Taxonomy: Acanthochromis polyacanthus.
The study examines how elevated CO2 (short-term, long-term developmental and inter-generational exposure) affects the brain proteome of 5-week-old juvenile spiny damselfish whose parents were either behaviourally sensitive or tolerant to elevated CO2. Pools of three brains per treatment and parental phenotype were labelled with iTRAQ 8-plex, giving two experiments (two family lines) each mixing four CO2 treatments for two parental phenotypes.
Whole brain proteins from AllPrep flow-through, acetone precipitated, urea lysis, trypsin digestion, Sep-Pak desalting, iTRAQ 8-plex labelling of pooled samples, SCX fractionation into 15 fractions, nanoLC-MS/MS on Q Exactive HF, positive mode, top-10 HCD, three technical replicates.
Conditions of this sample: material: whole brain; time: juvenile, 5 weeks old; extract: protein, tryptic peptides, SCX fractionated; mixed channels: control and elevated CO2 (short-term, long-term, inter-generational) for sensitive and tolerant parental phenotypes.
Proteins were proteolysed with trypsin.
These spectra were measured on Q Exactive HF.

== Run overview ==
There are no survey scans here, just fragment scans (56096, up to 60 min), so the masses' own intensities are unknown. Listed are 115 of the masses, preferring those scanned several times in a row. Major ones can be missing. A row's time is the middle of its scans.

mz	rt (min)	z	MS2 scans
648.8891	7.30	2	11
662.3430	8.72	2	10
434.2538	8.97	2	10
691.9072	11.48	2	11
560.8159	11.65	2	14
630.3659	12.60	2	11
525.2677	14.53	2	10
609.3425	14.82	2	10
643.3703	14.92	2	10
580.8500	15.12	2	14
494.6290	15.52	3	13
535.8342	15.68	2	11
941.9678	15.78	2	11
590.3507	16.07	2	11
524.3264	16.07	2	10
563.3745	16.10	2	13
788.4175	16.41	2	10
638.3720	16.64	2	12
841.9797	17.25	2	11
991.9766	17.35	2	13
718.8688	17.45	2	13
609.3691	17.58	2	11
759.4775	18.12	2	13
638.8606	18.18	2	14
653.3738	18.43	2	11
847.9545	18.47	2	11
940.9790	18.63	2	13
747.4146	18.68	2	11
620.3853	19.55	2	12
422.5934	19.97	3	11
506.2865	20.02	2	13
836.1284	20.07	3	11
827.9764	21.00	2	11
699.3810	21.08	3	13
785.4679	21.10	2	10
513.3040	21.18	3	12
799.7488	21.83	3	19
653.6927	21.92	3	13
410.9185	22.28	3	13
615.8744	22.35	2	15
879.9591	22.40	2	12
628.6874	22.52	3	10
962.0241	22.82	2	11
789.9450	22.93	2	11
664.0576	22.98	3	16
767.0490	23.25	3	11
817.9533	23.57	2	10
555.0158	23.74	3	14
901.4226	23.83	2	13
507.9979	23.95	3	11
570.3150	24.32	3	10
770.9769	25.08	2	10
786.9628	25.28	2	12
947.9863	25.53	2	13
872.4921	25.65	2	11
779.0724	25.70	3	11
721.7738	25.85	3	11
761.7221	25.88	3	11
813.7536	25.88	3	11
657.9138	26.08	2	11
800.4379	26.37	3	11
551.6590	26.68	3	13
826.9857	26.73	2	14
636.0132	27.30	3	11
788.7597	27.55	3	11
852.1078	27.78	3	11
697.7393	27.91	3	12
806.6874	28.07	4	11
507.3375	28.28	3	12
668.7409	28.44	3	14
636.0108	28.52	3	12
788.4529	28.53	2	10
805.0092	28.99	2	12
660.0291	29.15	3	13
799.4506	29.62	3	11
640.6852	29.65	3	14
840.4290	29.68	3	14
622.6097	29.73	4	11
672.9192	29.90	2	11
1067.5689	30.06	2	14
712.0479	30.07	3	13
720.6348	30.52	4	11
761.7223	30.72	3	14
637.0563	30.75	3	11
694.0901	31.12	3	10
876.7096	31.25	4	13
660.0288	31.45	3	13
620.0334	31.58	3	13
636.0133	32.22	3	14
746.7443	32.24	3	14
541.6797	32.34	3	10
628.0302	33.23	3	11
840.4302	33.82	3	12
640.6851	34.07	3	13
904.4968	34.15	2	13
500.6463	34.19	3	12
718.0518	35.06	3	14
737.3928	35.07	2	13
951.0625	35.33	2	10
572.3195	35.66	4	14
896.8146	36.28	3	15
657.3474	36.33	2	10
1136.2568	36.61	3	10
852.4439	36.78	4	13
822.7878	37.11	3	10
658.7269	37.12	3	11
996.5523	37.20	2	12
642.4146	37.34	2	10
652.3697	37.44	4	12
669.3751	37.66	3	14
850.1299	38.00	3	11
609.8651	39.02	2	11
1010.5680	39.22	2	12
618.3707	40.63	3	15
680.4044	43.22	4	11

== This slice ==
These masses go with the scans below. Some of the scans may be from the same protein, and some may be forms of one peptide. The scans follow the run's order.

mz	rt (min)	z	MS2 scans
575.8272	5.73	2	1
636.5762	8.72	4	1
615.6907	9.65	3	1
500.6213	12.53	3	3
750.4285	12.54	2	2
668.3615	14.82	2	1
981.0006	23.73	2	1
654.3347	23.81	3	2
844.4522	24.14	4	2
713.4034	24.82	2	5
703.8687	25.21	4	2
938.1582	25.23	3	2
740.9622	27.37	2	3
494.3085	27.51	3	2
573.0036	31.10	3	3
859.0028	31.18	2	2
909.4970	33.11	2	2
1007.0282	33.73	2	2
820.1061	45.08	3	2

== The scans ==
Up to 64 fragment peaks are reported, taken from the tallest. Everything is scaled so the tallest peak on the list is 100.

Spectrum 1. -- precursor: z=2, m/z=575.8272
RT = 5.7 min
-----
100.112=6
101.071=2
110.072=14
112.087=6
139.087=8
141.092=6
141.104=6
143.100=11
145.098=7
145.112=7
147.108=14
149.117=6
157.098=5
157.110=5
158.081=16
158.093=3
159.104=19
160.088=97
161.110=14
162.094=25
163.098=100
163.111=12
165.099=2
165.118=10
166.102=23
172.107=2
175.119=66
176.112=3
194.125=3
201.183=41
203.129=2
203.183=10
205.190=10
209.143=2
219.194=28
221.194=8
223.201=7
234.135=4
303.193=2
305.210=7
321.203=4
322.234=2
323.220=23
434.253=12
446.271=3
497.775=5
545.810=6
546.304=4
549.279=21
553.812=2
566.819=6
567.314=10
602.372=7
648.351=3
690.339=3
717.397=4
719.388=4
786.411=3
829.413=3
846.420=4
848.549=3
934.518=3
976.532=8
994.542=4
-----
What each peak is:
ion	m/z
y1 +R	175.119
y5	602.372
y6 +D	717.397
b1 +(+304.21)-E	434.253
b2 +D	549.279
b3 +V	648.351
b4 +A	719.388
b6 +TR	976.532
y1-H2O	157.110
y1-NH3	158.093
prec-H2O++	566.819
prec-NH3++	567.314
imm R-NH3	112.087
tag ion	305.210
Top hit: (+304.21)-EDVATRR
Estimated confidence: strong
Other possibilities: none close

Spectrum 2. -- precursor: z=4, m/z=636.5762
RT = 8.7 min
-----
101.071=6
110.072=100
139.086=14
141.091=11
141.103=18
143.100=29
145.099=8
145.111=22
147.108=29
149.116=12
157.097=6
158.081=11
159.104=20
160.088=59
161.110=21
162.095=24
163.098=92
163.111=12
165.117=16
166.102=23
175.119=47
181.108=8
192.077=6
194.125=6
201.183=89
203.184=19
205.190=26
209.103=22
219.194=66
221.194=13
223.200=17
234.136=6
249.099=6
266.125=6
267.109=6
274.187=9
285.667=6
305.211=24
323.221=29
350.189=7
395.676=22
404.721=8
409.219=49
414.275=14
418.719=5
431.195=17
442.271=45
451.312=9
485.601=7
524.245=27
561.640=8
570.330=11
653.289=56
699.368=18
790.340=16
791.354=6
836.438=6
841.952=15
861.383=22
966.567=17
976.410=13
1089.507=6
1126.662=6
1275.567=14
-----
What each peak is:
ion	m/z
y1 +R	175.119
y3 +SF	409.219
y4 +D	524.245
y5 +E	653.289
y6 +H	790.340
y6++	395.676
y7 +A	861.383
y7++	431.195
y8 +D	976.410
y11 +GEI	1275.567
b1 +(+304.21)-H	442.271
b2 +Q	570.330
b2++	285.667
b3 +E	699.368
b3++	350.189
b4 +H	836.438
b4++	418.719
b7+++ +K(+304.21)GE	485.601
b9++ +ID	841.952
b9+++	561.640
a1	414.275
imm Q	101.071
imm H	110.072
tag ion	305.211
Top hit: (+304.21)-HQEHK(+304.21)GEIDAHEDSFR
Estimated confidence: very strong
Other possibilities: none close

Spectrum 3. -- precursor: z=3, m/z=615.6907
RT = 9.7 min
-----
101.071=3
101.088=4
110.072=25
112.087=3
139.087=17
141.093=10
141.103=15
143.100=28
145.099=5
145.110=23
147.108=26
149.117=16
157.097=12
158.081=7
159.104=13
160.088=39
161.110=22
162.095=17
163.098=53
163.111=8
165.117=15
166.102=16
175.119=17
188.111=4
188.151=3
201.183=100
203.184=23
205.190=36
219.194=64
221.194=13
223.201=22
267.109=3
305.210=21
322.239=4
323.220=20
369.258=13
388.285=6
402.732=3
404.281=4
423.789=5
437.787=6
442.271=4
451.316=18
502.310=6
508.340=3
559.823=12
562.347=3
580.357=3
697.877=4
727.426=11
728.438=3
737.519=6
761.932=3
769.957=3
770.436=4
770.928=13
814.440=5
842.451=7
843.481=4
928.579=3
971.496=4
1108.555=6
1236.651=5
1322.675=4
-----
What each peak is:
ion	m/z
y1 +K(+304.21)	451.316
y2 +E	580.357
y3 +F	727.426
y4 +D	842.451
y5 +E	971.496
y6 +H	1108.555
b1++ +(+304.21)-K(+304.21)	369.258
b2++ +H	437.787
b3++ +E	502.310
b4++ +D	559.823
b6++ +FE	697.877
y2-H2O	562.347
imm H	110.072
tag ion	305.210
Top hit: (+304.21)-K(+304.21)HEDFEK(+304.21)
Estimated confidence: strong
Other possibilities: none close

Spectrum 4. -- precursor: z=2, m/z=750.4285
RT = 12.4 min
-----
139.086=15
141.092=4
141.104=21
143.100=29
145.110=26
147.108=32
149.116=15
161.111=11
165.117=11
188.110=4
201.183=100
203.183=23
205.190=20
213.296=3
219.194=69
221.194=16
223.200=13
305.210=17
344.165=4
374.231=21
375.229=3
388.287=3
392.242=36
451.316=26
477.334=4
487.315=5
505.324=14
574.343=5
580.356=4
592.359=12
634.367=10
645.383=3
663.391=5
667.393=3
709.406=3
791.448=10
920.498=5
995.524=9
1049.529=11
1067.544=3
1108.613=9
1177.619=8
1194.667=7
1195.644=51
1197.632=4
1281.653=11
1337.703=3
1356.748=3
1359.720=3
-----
What each peak is:
ion	m/z
y1 +K(+304.21)	451.316
y2 +E	580.356
y3 +E	709.406
y6 +SAQ	995.524
y7 +L	1108.613
b1 +(+304.21)-S	392.242
b2 +L	505.324
b3 +S	592.359
b4 +A	663.391
b5 +Q	791.448
b6 +E	920.498
b7 +E	1049.529
b2-H2O	487.315
b3-H2O	574.343
b4-H2O	645.383
a2	477.334
tag ion	305.210
Top hit: (+304.21)-SLSAQEEK(+304.21)
Estimated confidence: very strong
Other possibilities: none close

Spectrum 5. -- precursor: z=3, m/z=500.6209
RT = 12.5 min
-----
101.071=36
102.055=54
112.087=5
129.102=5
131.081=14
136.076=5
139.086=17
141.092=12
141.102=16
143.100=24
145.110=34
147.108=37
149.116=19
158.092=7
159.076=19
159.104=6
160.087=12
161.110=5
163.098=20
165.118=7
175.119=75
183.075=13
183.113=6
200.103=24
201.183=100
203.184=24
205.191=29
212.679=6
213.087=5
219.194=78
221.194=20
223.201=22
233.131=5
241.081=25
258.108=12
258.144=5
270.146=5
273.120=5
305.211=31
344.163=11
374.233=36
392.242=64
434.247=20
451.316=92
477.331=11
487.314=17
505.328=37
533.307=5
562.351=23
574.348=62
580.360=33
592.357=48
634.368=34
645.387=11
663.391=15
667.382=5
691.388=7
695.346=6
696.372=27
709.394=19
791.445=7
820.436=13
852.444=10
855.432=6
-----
Same neutral mass as scan 4, at another charge and at about the same time. Shared peaks include that scan's b1, b2, b3, b4, b5, y1, y2 and y3.
What each peak is:
ion	m/z
y1 +K(+304.21)	451.316
y2 +E	580.360
y3 +E	709.394
b1 +(+304.21)-S	392.242
b2 +L	505.328
b3 +S	592.357
b4 +A	663.391
b5 +Q	791.445
y2-H2O	562.351
y3-H2O	691.388
y4-NH3	820.436
b2-H2O	487.314
b3-H2O	574.348
b4-H2O	645.387
a2	477.331
imm Q	101.071
imm E	102.055
tag ion	305.211
Top hit: (+304.21)-SLSAQEEK(+304.21)
Estimated confidence: very strong
Other possibilities: none close

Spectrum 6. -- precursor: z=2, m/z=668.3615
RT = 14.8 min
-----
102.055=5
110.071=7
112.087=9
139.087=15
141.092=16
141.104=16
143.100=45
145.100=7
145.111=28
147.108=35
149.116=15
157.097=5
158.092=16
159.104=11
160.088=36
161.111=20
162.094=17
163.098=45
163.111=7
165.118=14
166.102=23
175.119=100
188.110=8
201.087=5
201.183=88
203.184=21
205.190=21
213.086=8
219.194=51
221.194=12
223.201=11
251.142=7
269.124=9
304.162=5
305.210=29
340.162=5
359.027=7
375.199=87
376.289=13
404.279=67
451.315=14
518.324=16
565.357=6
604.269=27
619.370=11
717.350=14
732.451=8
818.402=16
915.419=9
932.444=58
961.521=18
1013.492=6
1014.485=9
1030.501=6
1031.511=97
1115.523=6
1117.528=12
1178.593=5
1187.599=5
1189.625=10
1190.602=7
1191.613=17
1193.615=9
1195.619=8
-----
What each peak is:
ion	m/z
y1 +R	175.119
y2 +E	304.162
y3 +A	375.199
y6 +GGD	604.269
y7 +L	717.350
y8 +T	818.402
y9 +N	932.444
b1 +(+304.21)-V	404.279
b2 +N	518.324
b3 +T	619.370
b4 +L	732.451
b7 +GGD	961.521
y1-NH3	158.092
y9-NH3	915.419
a1	376.289
imm E	102.055
imm R-NH3	112.087
tag ion	305.210
Top hit: (+304.21)-VNTLGGDAER
Estimated confidence: very strong
Other possibilities: none close

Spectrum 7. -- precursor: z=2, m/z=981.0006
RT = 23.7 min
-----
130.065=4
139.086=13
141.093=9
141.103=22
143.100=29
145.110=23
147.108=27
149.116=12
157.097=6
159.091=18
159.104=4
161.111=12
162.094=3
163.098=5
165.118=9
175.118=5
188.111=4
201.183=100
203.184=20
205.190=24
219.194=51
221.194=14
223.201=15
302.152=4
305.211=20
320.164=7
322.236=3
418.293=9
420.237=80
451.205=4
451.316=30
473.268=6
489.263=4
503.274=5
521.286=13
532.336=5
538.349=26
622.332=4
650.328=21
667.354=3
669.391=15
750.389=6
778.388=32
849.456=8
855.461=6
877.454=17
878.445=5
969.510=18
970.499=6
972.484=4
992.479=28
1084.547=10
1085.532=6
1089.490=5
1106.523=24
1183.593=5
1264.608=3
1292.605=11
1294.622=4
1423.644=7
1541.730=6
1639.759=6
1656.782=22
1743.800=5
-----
What each peak is:
ion	m/z
y1 +K(+304.21)	451.316
y2 +S	538.349
y3 +M	669.391
y4 +W	855.461
y5 +N	969.510
y6 +D	1084.547
y7 +V	1183.593
b1 +(+304.21)-D	420.237
b2 +T	521.286
b3 +E	650.328
b4 +Q	778.388
b5 +V	877.454
b6 +D	992.479
b7 +N	1106.523
b8 +W	1292.605
b9 +M	1423.644
y8-NH3	1294.622
b2-H2O	503.274
b7-NH3	1089.490
a3	622.332
a4	750.389
a5	849.456
a8	1264.608
prec-NH3++	972.484
imm W	159.091
tag ion	305.211
Top hit: (+304.21)-DTEQVDNWMSK(+304.21)
Estimated confidence: very strong
Other possibilities: none close

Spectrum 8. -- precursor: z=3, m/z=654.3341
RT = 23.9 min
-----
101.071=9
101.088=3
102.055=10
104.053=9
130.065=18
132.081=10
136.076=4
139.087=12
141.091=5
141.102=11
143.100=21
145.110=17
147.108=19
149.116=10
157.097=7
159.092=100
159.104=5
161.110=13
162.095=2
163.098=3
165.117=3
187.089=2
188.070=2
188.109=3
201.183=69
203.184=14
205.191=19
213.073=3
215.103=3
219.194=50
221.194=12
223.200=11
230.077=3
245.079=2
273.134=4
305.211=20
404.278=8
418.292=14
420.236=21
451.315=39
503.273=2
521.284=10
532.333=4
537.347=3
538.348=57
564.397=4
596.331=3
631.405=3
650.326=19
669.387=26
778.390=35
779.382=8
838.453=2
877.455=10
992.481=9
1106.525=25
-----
The same neutral mass as scan 7, at another charge and at about the same time. Shared peaks include that scan's b3, b4, b5, b6, b7, y1, y2 and y3.
What each peak is:
ion	m/z
y1 +K(+304.21)	451.315
y2 +S	538.348
y3 +M	669.387
b1 +(+304.21)-D	420.236
b2 +T	521.284
b3 +E	650.326
b4 +Q	778.390
b5 +V	877.455
b6 +D	992.481
b7 +N	1106.525
b2-H2O	503.273
int. VD	215.103
int. DN	230.077
imm Q	101.071
imm E	102.055
imm M	104.053
imm W	159.092
tag ion	305.211
Top hit: (+304.21)-DTEQVDNWMSK(+304.21)
Estimated confidence: very strong
Other possibilities: none close

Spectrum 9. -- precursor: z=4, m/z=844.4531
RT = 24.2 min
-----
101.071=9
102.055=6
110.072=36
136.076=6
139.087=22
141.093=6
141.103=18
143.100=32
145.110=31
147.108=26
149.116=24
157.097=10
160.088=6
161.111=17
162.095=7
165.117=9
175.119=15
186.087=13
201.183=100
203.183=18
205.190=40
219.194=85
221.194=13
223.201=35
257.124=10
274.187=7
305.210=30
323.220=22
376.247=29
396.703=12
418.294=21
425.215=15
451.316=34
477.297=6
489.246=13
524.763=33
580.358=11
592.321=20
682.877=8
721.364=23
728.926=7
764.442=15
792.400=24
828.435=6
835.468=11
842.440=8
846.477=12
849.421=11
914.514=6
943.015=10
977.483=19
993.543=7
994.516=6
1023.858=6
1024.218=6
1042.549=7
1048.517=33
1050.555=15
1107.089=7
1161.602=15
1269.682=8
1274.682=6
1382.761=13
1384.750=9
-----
What each peak is:
ion	m/z
y1 +K(+304.21)	451.316
y2 +E	580.358
y7++	728.926
y8++ +A	764.442
y11++ +GHY	943.015
y12++ +T	993.543
y13++ +N	1050.555
y14++ +L	1107.089
b1 +(+304.21)-A	376.247
b2 +T	477.297
b3 +D	592.321
b4 +E	721.364
b5 +A	792.400
b6 +G	849.421
b7 +Q	977.483
b8 +A	1048.517
b9 +L	1161.602
b10 +L	1274.682
int. AGQ	257.124
imm Q	101.071
imm E	102.055
imm H	110.072
imm Y	136.076
tag ion	305.210
Top hit: (+304.21)-ATDEAGQALLNTGHYASEEVK(+304.21)EK(+304.21) with an M+1 precursor
Estimated confidence: very strong
Other possibilities: none close

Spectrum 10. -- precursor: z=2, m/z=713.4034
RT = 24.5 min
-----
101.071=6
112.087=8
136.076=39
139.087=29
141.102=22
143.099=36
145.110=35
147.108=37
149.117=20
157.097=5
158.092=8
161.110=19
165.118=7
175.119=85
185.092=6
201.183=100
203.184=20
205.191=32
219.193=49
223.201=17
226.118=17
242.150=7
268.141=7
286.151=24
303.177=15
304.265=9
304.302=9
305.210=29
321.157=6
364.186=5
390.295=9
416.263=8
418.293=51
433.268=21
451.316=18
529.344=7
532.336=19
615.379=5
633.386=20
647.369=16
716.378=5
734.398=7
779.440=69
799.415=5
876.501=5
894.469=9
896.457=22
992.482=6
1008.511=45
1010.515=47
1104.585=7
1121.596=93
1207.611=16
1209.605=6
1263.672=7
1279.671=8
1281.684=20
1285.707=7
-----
What each peak is:
ion	m/z
y1 +R	175.119
y2 +Q	303.177
y3 +L	416.263
y4 +L	529.344
y6 +SY	779.440
y7 +D	894.469
y8 +N	1008.511
b1 +(+304.21)-L	418.293
b2 +N	532.336
b3 +D	647.369
b4 +S	734.398
y1-NH3	158.092
y2-NH3	286.151
int. SYL	364.186
imm Q	101.071
imm R-NH3	112.087
imm Y	136.076
tag ion	305.210
Top hit: (+304.21)-LNDSYLLQR
Estimated confidence: very strong
Other possibilities: none close

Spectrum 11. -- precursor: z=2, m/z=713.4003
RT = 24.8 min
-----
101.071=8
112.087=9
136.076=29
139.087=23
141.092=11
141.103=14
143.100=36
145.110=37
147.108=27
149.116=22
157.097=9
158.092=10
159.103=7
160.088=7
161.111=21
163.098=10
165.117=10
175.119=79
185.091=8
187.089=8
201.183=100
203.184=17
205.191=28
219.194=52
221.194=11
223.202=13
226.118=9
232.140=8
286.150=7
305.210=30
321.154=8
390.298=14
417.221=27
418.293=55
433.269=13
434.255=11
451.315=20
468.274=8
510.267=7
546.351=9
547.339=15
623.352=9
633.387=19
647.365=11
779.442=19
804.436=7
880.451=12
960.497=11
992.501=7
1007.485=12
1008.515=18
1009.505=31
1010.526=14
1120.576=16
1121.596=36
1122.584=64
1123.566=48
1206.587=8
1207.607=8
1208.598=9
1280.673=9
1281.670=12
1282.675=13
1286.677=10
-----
The same precursor as scan 10 and at about the same time. Recurring here: scan 10's b1, b3, y1, y6 and y8.
What each peak is:
ion	m/z
y1 +R	175.119
y6	779.442
y8 +ND	1008.515
b1 +(+304.21)-L	418.293
b3 +ND	647.365
b6 +SYL	1010.526
y1-NH3	158.092
y2-NH3	286.150
b5-NH3	880.451
a1	390.298
imm Q	101.071
imm R-NH3	112.087
imm Y	136.076
tag ion	305.210
Top hit: (+304.21)-LNDSYLLQR
Estimated confidence: very strong
Other possibilities: none close

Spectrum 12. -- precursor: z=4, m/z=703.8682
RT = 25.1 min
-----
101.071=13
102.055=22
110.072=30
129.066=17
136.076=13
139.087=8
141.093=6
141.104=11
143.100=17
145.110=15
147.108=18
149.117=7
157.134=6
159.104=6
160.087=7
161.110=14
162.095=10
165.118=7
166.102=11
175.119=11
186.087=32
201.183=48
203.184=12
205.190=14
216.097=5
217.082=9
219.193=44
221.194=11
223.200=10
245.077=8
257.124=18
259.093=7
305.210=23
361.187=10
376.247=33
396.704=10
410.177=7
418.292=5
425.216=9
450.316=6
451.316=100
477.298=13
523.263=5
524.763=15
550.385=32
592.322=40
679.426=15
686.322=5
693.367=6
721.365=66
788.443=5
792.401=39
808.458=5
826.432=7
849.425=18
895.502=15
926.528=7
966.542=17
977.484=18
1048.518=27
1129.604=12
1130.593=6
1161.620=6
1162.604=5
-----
What each peak is:
ion	m/z
y1 +K(+304.21)	451.316
y2 +V	550.385
y3 +E	679.426
y4 +E	808.458
y5 +S	895.502
y6 +A	966.542
y7 +Y	1129.604
y12++	826.432
b1 +(+304.21)-A	376.247
b2 +T	477.298
b3 +D	592.322
b4 +E	721.365
b5 +A	792.401
b6 +G	849.425
b7 +Q	977.484
b8 +A	1048.518
b9 +L	1161.620
a4	693.367
int. AG	129.066
int. GQ	186.087
int. NT	216.097
int. TD	217.082
int. DE	245.077
int. AGQ	257.124
int. EE	259.093
int. NTGH	410.177
imm Q	101.071
imm E	102.055
imm H	110.072
imm Y	136.076
tag ion	305.210
Top hit: (+304.21)-ATDEAGQALLNTGHYASEEVK(+304.21)
Estimated confidence: very strong
Other possibilities: none close

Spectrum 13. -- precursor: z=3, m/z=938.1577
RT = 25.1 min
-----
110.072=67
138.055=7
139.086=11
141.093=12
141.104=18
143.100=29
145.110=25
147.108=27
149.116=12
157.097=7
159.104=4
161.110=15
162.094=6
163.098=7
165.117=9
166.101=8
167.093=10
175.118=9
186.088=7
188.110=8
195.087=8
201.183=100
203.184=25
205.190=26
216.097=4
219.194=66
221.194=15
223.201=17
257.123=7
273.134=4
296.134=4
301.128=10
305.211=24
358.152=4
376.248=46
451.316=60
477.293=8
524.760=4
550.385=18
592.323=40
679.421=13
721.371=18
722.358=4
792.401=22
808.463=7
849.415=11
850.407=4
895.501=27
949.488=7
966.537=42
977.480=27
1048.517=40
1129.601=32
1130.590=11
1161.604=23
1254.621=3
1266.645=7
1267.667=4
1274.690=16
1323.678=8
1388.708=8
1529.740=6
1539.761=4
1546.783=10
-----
Same neutral mass as scan 12, in a different charge state and at about the same time. The peaks in common include that scan's b9, y1, y2, y3, y4, y5, y6 and y7.
What each peak is:
ion	m/z
y1 +K(+304.21)	451.316
y2 +V	550.385
y3 +E	679.421
y4 +E	808.463
y5 +S	895.501
y6 +A	966.537
y7 +Y	1129.601
y8 +H	1266.645
y9 +G	1323.678
b1 +(+304.21)-A	376.248
b2 +T	477.293
b3 +D	592.323
b4 +E	721.371
b5 +A	792.401
b6 +G	849.415
b7 +Q	977.480
b8 +A	1048.517
b9 +L	1161.604
b10 +L	1274.690
b11 +N	1388.708
b13 +TG	1546.783
a7	949.488
int. GH-CO	167.093
int. GQ	186.088
int. GH	195.087
int. NT	216.097
int. AGQ	257.123
int. HY-CO	273.134
int. TGH	296.134
int. HY	301.128
int. GHY	358.152
imm H	110.072
tag ion	305.211
Top hit: (+304.21)-ATDEAGQALLNTGHYASEEVK(+304.21)
Estimated confidence: very strong
Other possibilities: none close

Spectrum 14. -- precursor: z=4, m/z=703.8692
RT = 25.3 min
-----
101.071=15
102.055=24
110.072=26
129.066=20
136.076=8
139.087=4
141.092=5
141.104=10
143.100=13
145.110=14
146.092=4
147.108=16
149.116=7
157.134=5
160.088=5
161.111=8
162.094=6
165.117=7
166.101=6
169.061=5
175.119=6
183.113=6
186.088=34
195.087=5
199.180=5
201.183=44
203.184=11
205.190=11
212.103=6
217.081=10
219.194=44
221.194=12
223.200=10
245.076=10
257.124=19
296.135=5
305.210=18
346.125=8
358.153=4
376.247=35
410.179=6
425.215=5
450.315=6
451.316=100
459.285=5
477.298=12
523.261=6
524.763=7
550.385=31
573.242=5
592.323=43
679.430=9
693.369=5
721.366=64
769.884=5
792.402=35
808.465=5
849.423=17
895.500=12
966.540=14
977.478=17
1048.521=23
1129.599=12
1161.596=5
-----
The same neutral mass as scan 13, in a different charge state and at about the same time. The peaks in common include scan 13's b9, y1, y2, y3, y4, y5, y6 and y7.
What each peak is:
ion	m/z
y1 +K(+304.21)	451.316
y2 +V	550.385
y3 +E	679.430
y4 +E	808.465
y5 +S	895.500
y6 +A	966.540
y7 +Y	1129.599
y11++	769.884
b1 +(+304.21)-A	376.247
b2 +T	477.298
b3 +D	592.323
b4 +E	721.366
b5 +A	792.402
b6 +G	849.423
b7 +Q	977.478
b8 +A	1048.521
b9 +L	1161.596
b2-H2O	459.285
a4	693.369
int. AG	129.066
int. GQ	186.088
int. GH	195.087
int. TD	217.081
int. DE	245.076
int. AGQ	257.124
int. TGH	296.135
int. TDE	346.125
int. GHY	358.153
int. NTGH	410.179
imm Q	101.071
imm E	102.055
imm H	110.072
imm Y	136.076
tag ion	305.210
Top hit: (+304.21)-ATDEAGQALLNTGHYASEEVK(+304.21)
Estimated confidence: very strong
Other possibilities: none close

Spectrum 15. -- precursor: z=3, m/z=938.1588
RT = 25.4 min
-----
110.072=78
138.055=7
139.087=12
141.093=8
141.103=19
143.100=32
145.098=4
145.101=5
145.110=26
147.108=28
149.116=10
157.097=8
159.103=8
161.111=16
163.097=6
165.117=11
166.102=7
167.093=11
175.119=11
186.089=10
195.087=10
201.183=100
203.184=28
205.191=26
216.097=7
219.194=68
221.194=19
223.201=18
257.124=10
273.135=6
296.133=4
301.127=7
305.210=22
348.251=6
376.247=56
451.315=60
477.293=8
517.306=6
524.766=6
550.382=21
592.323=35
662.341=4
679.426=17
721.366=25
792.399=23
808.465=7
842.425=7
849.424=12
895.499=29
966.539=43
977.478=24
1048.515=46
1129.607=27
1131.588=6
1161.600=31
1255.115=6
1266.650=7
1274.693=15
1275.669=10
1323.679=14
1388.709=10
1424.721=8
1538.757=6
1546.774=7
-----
Same precursor as scan 13 and at about the same time. The peaks in common include that scan's y2, y3, y4, y5, y6, y7, y8 and y9.
What each peak is:
ion	m/z
y1 +K(+304.21)	451.315
y2 +V	550.382
y3 +E	679.426
y4 +E	808.465
y5 +S	895.499
y6 +A	966.539
y7 +Y	1129.607
y8 +H	1266.650
y9 +G	1323.679
y9++	662.341
y10 +T	1424.721
y11 +N	1538.757
b1 +(+304.21)-A	376.247
b2 +T	477.293
b3 +D	592.323
b4 +E	721.366
b5 +A	792.399
b6 +G	849.424
b7 +Q	977.478
b8 +A	1048.515
b9 +L	1161.600
b10 +L	1274.693
b11 +N	1388.709
b13 +TG	1546.774
b14++ +H	842.425
a1	348.251
int. GH-CO	167.093
int. GH	195.087
int. NT	216.097
int. AGQ	257.124
int. HY-CO	273.135
int. TGH	296.133
int. HY	301.127
imm H	110.072
tag ion	305.210
Top hit: (+304.21)-ATDEAGQALLNTGHYASEEVK(+304.21)
Estimated confidence: very strong
Other possibilities: none close

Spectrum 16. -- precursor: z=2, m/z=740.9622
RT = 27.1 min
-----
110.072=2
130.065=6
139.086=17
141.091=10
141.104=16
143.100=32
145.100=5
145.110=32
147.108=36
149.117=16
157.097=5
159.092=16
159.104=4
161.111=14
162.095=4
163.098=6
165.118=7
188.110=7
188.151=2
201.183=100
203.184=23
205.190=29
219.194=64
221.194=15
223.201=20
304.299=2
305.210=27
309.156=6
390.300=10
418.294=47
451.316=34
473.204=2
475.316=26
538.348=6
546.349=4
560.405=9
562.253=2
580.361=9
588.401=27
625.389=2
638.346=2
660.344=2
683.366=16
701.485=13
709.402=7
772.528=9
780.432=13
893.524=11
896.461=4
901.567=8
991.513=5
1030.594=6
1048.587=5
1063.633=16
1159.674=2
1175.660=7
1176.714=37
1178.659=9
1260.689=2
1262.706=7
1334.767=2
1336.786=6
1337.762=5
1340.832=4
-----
What each peak is:
ion	m/z
y1 +K(+304.21)	451.316
y2 +E	580.361
y3 +E	709.402
y4 +A	780.432
y5 +L	893.524
y7 +GI	1063.633
b1 +(+304.21)-L	418.294
b2 +G	475.316
b3 +I	588.401
b4 +L	701.485
b5 +A	772.528
b6 +E	901.567
b7 +E	1030.594
a1	390.300
a3	560.405
tag ion	305.210
Top hit: (+304.21)-LGILAEEK(+304.21)
Estimated confidence: very strong
Other possibilities: none close

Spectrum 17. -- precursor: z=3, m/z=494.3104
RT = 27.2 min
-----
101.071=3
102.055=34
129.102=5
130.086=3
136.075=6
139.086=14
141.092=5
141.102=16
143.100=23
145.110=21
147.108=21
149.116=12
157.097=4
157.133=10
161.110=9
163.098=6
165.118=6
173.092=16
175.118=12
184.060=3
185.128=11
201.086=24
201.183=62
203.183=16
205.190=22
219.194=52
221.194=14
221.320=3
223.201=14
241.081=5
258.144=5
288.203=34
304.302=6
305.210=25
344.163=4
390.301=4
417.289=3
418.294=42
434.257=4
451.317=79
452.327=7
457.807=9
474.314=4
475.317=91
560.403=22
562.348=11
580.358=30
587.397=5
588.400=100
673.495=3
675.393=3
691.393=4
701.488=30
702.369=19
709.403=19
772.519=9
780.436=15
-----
The same neutral mass as scan 16, in a different charge state and at about the same time. The peaks in common include scan 16's b2, b3, b4, b5, y1, y2, y3 and y4.
What each peak is:
ion	m/z
y1 +K(+304.21)	451.317
y2 +E	580.358
y3 +E	709.403
y4 +A	780.436
b1 +(+304.21)-L	418.294
b2 +G	475.317
b3 +I	588.400
b4 +L	701.488
b5 +A	772.519
y2-H2O	562.348
y3-H2O	691.393
a1	390.301
a3	560.403
int. LA-CO	157.133
int. AE-CO	173.092
int. LA	185.128
int. AE	201.086
imm E	102.055
tag ion	305.210
Top hit: (+304.21)-LGILAEEK(+304.21)
Estimated confidence: very strong
Other possibilities: none close

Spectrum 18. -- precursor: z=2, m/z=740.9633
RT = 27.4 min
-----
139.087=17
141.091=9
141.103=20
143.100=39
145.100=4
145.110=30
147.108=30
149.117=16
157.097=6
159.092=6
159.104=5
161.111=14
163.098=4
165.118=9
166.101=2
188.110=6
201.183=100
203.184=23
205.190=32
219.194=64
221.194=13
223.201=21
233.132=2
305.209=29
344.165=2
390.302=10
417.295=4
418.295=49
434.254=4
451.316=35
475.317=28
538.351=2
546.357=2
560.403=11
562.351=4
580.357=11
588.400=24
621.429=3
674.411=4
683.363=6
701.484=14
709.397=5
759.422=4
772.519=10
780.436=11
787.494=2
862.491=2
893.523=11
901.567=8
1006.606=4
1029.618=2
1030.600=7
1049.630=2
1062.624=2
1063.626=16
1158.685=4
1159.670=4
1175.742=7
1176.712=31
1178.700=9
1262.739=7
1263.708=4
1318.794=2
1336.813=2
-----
Same precursor as scan 16 and at about the same time. The peaks in common include scan 16's b6, b7, y1, y2, y3, y4, y5 and y7.
What each peak is:
ion	m/z
y1 +K(+304.21)	451.316
y2 +E	580.357
y3 +E	709.397
y4 +A	780.436
y5 +L	893.523
y6 +I	1006.606
y7 +G	1063.626
b1 +(+304.21)-L	418.295
b2 +G	475.317
b3 +I	588.400
b4 +L	701.484
b5 +A	772.519
b6 +E	901.567
b7 +E	1030.600
y2-H2O	562.351
a1	390.302
a3	560.403
tag ion	305.209
Top hit: (+304.21)-LGILAEEK(+304.21)
Estimated confidence: very strong
Other possibilities: none close

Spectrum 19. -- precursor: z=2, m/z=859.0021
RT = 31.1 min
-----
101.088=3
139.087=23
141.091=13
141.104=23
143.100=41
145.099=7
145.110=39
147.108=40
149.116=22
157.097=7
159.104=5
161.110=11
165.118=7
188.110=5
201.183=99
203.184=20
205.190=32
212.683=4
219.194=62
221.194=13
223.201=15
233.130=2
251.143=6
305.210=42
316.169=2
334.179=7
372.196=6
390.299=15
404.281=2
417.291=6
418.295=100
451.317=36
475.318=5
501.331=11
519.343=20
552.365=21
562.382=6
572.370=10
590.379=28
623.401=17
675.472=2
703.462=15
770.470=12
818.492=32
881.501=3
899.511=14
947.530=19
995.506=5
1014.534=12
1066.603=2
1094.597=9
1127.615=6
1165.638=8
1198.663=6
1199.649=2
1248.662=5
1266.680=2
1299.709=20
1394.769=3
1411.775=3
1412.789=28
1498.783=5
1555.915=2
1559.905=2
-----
What each peak is:
ion	m/z
y1 +K(+304.21)	451.317
y2 +T	552.365
y3 +A	623.401
y4 +F	770.470
y5 +E	899.511
y6 +D	1014.534
y7 +L	1127.615
y8 +A	1198.663
y9 +T	1299.709
b1 +(+304.21)-I	418.295
b2 +T	519.343
b3 +A	590.379
b4 +L	703.462
b5 +D	818.492
b6 +E	947.530
b7 +F	1094.597
b8 +A	1165.638
b9 +T	1266.680
y5-H2O	881.501
b2-H2O	501.331
b3-H2O	572.370
b9-H2O	1248.662
a1	390.299
a3	562.382
a4	675.472
a7	1066.603
tag ion	305.210
Top hit: (+304.21)-ITALDEFATK(+304.21)
Estimated confidence: very strong
Other possibilities: none close

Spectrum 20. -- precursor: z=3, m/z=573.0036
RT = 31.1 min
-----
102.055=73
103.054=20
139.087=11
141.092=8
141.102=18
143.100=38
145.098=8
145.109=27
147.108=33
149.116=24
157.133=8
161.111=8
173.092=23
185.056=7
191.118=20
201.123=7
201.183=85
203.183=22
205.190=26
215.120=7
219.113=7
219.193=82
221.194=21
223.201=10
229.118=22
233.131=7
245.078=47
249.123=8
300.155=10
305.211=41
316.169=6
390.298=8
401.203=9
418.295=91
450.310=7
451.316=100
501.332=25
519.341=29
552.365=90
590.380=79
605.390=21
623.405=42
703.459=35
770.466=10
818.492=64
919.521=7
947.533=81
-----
The same neutral mass as scan 19, in a different charge state and at about the same time. Recurring here: scan 19's b3, b4, b5, b6, y1, y2, y3 and y4.
What each peak is:
ion	m/z
y1 +K(+304.21)	451.316
y2 +T	552.365
y3 +A	623.405
y4 +F	770.466
b1 +(+304.21)-I	418.295
b2 +T	519.341
b3 +A	590.380
b4 +L	703.459
b5 +D	818.492
b6 +E	947.533
y3-H2O	605.390
b2-H2O	501.332
a1	390.298
int. TA-CO	145.098
int. TA	173.092
int. FA-CO	191.118
int. LD-CO	201.123
int. FA	219.113
int. LD	229.118
int. DE	245.078
int. ALD	300.155
int. TALD	401.203
imm E	102.055
tag ion	305.211
Top hit: (+304.21)-ITALDEFATK(+304.21)
Estimated confidence: very strong
Other possibilities: none close

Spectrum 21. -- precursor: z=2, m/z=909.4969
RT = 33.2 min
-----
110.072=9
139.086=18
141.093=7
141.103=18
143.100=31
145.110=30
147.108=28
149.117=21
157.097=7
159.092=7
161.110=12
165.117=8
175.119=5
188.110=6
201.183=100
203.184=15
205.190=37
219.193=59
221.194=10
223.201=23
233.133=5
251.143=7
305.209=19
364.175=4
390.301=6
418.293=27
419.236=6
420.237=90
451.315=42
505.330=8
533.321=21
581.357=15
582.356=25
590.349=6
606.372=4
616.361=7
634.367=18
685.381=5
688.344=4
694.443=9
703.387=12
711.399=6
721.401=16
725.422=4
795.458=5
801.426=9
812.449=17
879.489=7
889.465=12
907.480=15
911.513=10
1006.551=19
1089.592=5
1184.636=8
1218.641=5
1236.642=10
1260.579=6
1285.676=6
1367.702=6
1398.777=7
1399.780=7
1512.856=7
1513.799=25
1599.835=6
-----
What each peak is:
ion	m/z
y1 +K(+304.21)	451.315
y2 +M	582.356
y3 +E	711.399
y4 +T	812.449
y5 +V	911.513
y7 +SW	1184.636
y8 +T	1285.676
y9 +L	1398.777
b1 +(+304.21)-D	420.237
b2 +L	533.321
b3 +T	634.367
b4 +S	721.401
b5 +W	907.480
b6 +V	1006.551
b8 +TE	1236.642
b9 +M	1367.702
b3-H2O	616.361
b4-H2O	703.387
b5-H2O	889.465
b7-H2O	1089.592
b8-H2O	1218.641
a2	505.330
a3	606.372
a5	879.489
imm W	159.092
tag ion	305.209
y9 iso1	1399.780
Top hit: (+304.21)-DLTSWVTEMK(+304.21)
Estimated confidence: very strong
Other possibilities: none close

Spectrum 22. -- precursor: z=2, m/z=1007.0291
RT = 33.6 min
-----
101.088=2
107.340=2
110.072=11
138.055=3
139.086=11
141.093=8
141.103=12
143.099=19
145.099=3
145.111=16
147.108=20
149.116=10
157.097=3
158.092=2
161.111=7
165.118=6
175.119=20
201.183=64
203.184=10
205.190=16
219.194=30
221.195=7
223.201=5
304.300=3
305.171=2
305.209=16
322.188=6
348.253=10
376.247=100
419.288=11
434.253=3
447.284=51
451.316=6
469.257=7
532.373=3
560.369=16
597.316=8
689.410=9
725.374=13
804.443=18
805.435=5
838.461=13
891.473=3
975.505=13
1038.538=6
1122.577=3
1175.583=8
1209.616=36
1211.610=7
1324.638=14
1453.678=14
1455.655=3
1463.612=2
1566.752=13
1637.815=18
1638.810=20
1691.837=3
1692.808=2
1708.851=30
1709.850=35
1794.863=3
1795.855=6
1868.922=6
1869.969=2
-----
What each peak is:
ion	m/z
y1 +R	175.119
y2 +F	322.188
y3 +F	469.257
y4 +Q	597.316
y5 +Q	725.374
y6 +L	838.461
y7 +H	975.505
y8 +F	1122.577
y9 +S	1209.616
y10 +D	1324.638
y11 +E	1453.678
y12 +L	1566.752
y13 +A	1637.815
b1 +(+304.21)-A	376.247
b2 +A	447.284
b3 +L	560.369
b4 +E	689.410
b5 +D	804.443
b6 +S	891.473
b7 +F	1038.538
b8 +H	1175.583
b12	1691.837
y1-NH3	158.092
a1	348.253
a2	419.288
a3	532.373
imm H	110.072
tag ion	305.209
y13 iso1	1638.810
Top hit: (+304.21)-AALEDSFHLQQFFR
Estimated confidence: very strong
Other possibilities: none close

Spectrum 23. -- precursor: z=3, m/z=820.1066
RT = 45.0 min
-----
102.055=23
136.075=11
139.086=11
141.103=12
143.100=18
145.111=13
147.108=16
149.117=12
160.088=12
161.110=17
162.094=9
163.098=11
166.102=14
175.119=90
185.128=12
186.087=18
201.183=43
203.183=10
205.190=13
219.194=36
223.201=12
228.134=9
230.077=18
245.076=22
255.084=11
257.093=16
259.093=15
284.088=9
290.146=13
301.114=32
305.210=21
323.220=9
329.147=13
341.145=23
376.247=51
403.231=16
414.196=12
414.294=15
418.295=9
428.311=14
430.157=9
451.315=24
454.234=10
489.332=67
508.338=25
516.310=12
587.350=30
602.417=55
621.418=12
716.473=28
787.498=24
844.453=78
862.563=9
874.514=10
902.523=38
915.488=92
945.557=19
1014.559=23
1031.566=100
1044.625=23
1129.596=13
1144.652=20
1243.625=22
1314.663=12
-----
What each peak is:
ion	m/z
y1 +R	175.119
y2 +D	290.146
y3 +L	403.231
y4 +L	516.310
y5 +A	587.350
y8 +GAE	844.453
y9 +A	915.488
y10 +V	1014.559
y12 +ND	1243.625
y13 +A	1314.663
b1 +(+304.21)-A	376.247
b2 +L	489.332
b3 +I	602.417
b5 +NA	787.498
b6 +D	902.523
b7 +E	1031.566
b8 +L	1144.652
int. LA	185.128
int. NA	186.087
int. IN	228.134
int. ND	230.077
int. DE	245.076
int. NAD	301.114
int. NDV	329.147
int. INAD	414.196
int. NADE	430.157
imm E	102.055
tag ion	305.210
Top hit: (+304.21)-ALINADELANDVAGAEALLDR
Estimated confidence: very strong
Other possibilities: none close

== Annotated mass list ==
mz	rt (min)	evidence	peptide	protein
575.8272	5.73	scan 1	(+304.21)-EDVATRR	Spectrin alpha chain, non-erythrocytic 1 (A0A3Q1EVZ1)
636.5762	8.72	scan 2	(+304.21)-HQEHK(+304.21)GEIDAHEDSFR	Spectrin alpha chain, non-erythrocytic 1 (A0A3Q1EVZ1)
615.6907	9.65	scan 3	(+304.21)-K(+304.21)HEDFEK(+304.21)	Spectrin alpha chain, non-erythrocytic 1 (A0A3Q1EVZ1)
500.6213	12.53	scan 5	(+304.21)-SLSAQEEK(+304.21)	Spectrin alpha chain, non-erythrocytic 1 (A0A3Q1EVZ1)
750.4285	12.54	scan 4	(+304.21)-SLSAQEEK(+304.21)	Spectrin alpha chain, non-erythrocytic 1 (A0A3Q1EVZ1)
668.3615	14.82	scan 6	(+304.21)-VNTLGGDAER	Spectrin alpha chain, non-erythrocytic 1 (A0A3Q1EVZ1)
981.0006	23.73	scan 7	(+304.21)-DTEQVDNWMSK(+304.21)	Spectrin alpha chain, non-erythrocytic 1 (A0A3Q1EVZ1)
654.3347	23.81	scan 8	(+304.21)-DTEQVDNWMSK(+304.21)	Spectrin alpha chain, non-erythrocytic 1 (A0A3Q1EVZ1)
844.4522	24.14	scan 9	(+304.21)-ATDEAGQALLNTGHYASEEVK(+304.21)EK(+304.21) with an M+1 precursor	Spectrin alpha chain, non-erythrocytic 1 (A0A3Q1EVZ1)
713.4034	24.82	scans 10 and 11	(+304.21)-LNDSYLLQR	Spectrin alpha chain, non-erythrocytic 1 (A0A3Q1EVZ1)
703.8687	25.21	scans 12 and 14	(+304.21)-ATDEAGQALLNTGHYASEEVK(+304.21)	Spectrin alpha chain, non-erythrocytic 1 (A0A3Q1EVZ1)
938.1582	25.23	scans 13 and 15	(+304.21)-ATDEAGQALLNTGHYASEEVK(+304.21)	Spectrin alpha chain, non-erythrocytic 1 (A0A3Q1EVZ1)
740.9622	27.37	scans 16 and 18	(+304.21)-LGILAEEK(+304.21)	Spectrin alpha chain, non-erythrocytic 1 (A0A3Q1EVZ1)
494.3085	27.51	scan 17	(+304.21)-LGILAEEK(+304.21)	Spectrin alpha chain, non-erythrocytic 1 (A0A3Q1EVZ1)
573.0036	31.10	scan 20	(+304.21)-ITALDEFATK(+304.21)	Spectrin alpha chain, non-erythrocytic 1 (A0A3Q1EVZ1)
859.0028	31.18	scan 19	(+304.21)-ITALDEFATK(+304.21)	Spectrin alpha chain, non-erythrocytic 1 (A0A3Q1EVZ1)
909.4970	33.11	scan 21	(+304.21)-DLTSWVTEMK(+304.21)	Spectrin alpha chain, non-erythrocytic 1 (A0A3Q1EVZ1)
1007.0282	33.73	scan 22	(+304.21)-AALEDSFHLQQFFR	Spectrin alpha chain, non-erythrocytic 1 (A0A3Q1EVZ1)
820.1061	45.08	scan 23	(+304.21)-ALINADELANDVAGAEALLDR	Spectrin alpha chain, non-erythrocytic 1 (A0A3Q1EVZ1)

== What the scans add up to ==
- Scans 1, 2, 3, 4, 5, 6, 7, 8, 9, 10, 11, 12, 13, 14, 15, 16, 17, 18, 19, 20, 21, 22 and 23: 14 peptides of Spectrin alpha chain, non-erythrocytic 1 (A0A3Q1EVZ1). These scans cover residues 311-320, 357-365, 372-449, 475-485, 508-532, 542-548 and 567-580 of its 2348 residues.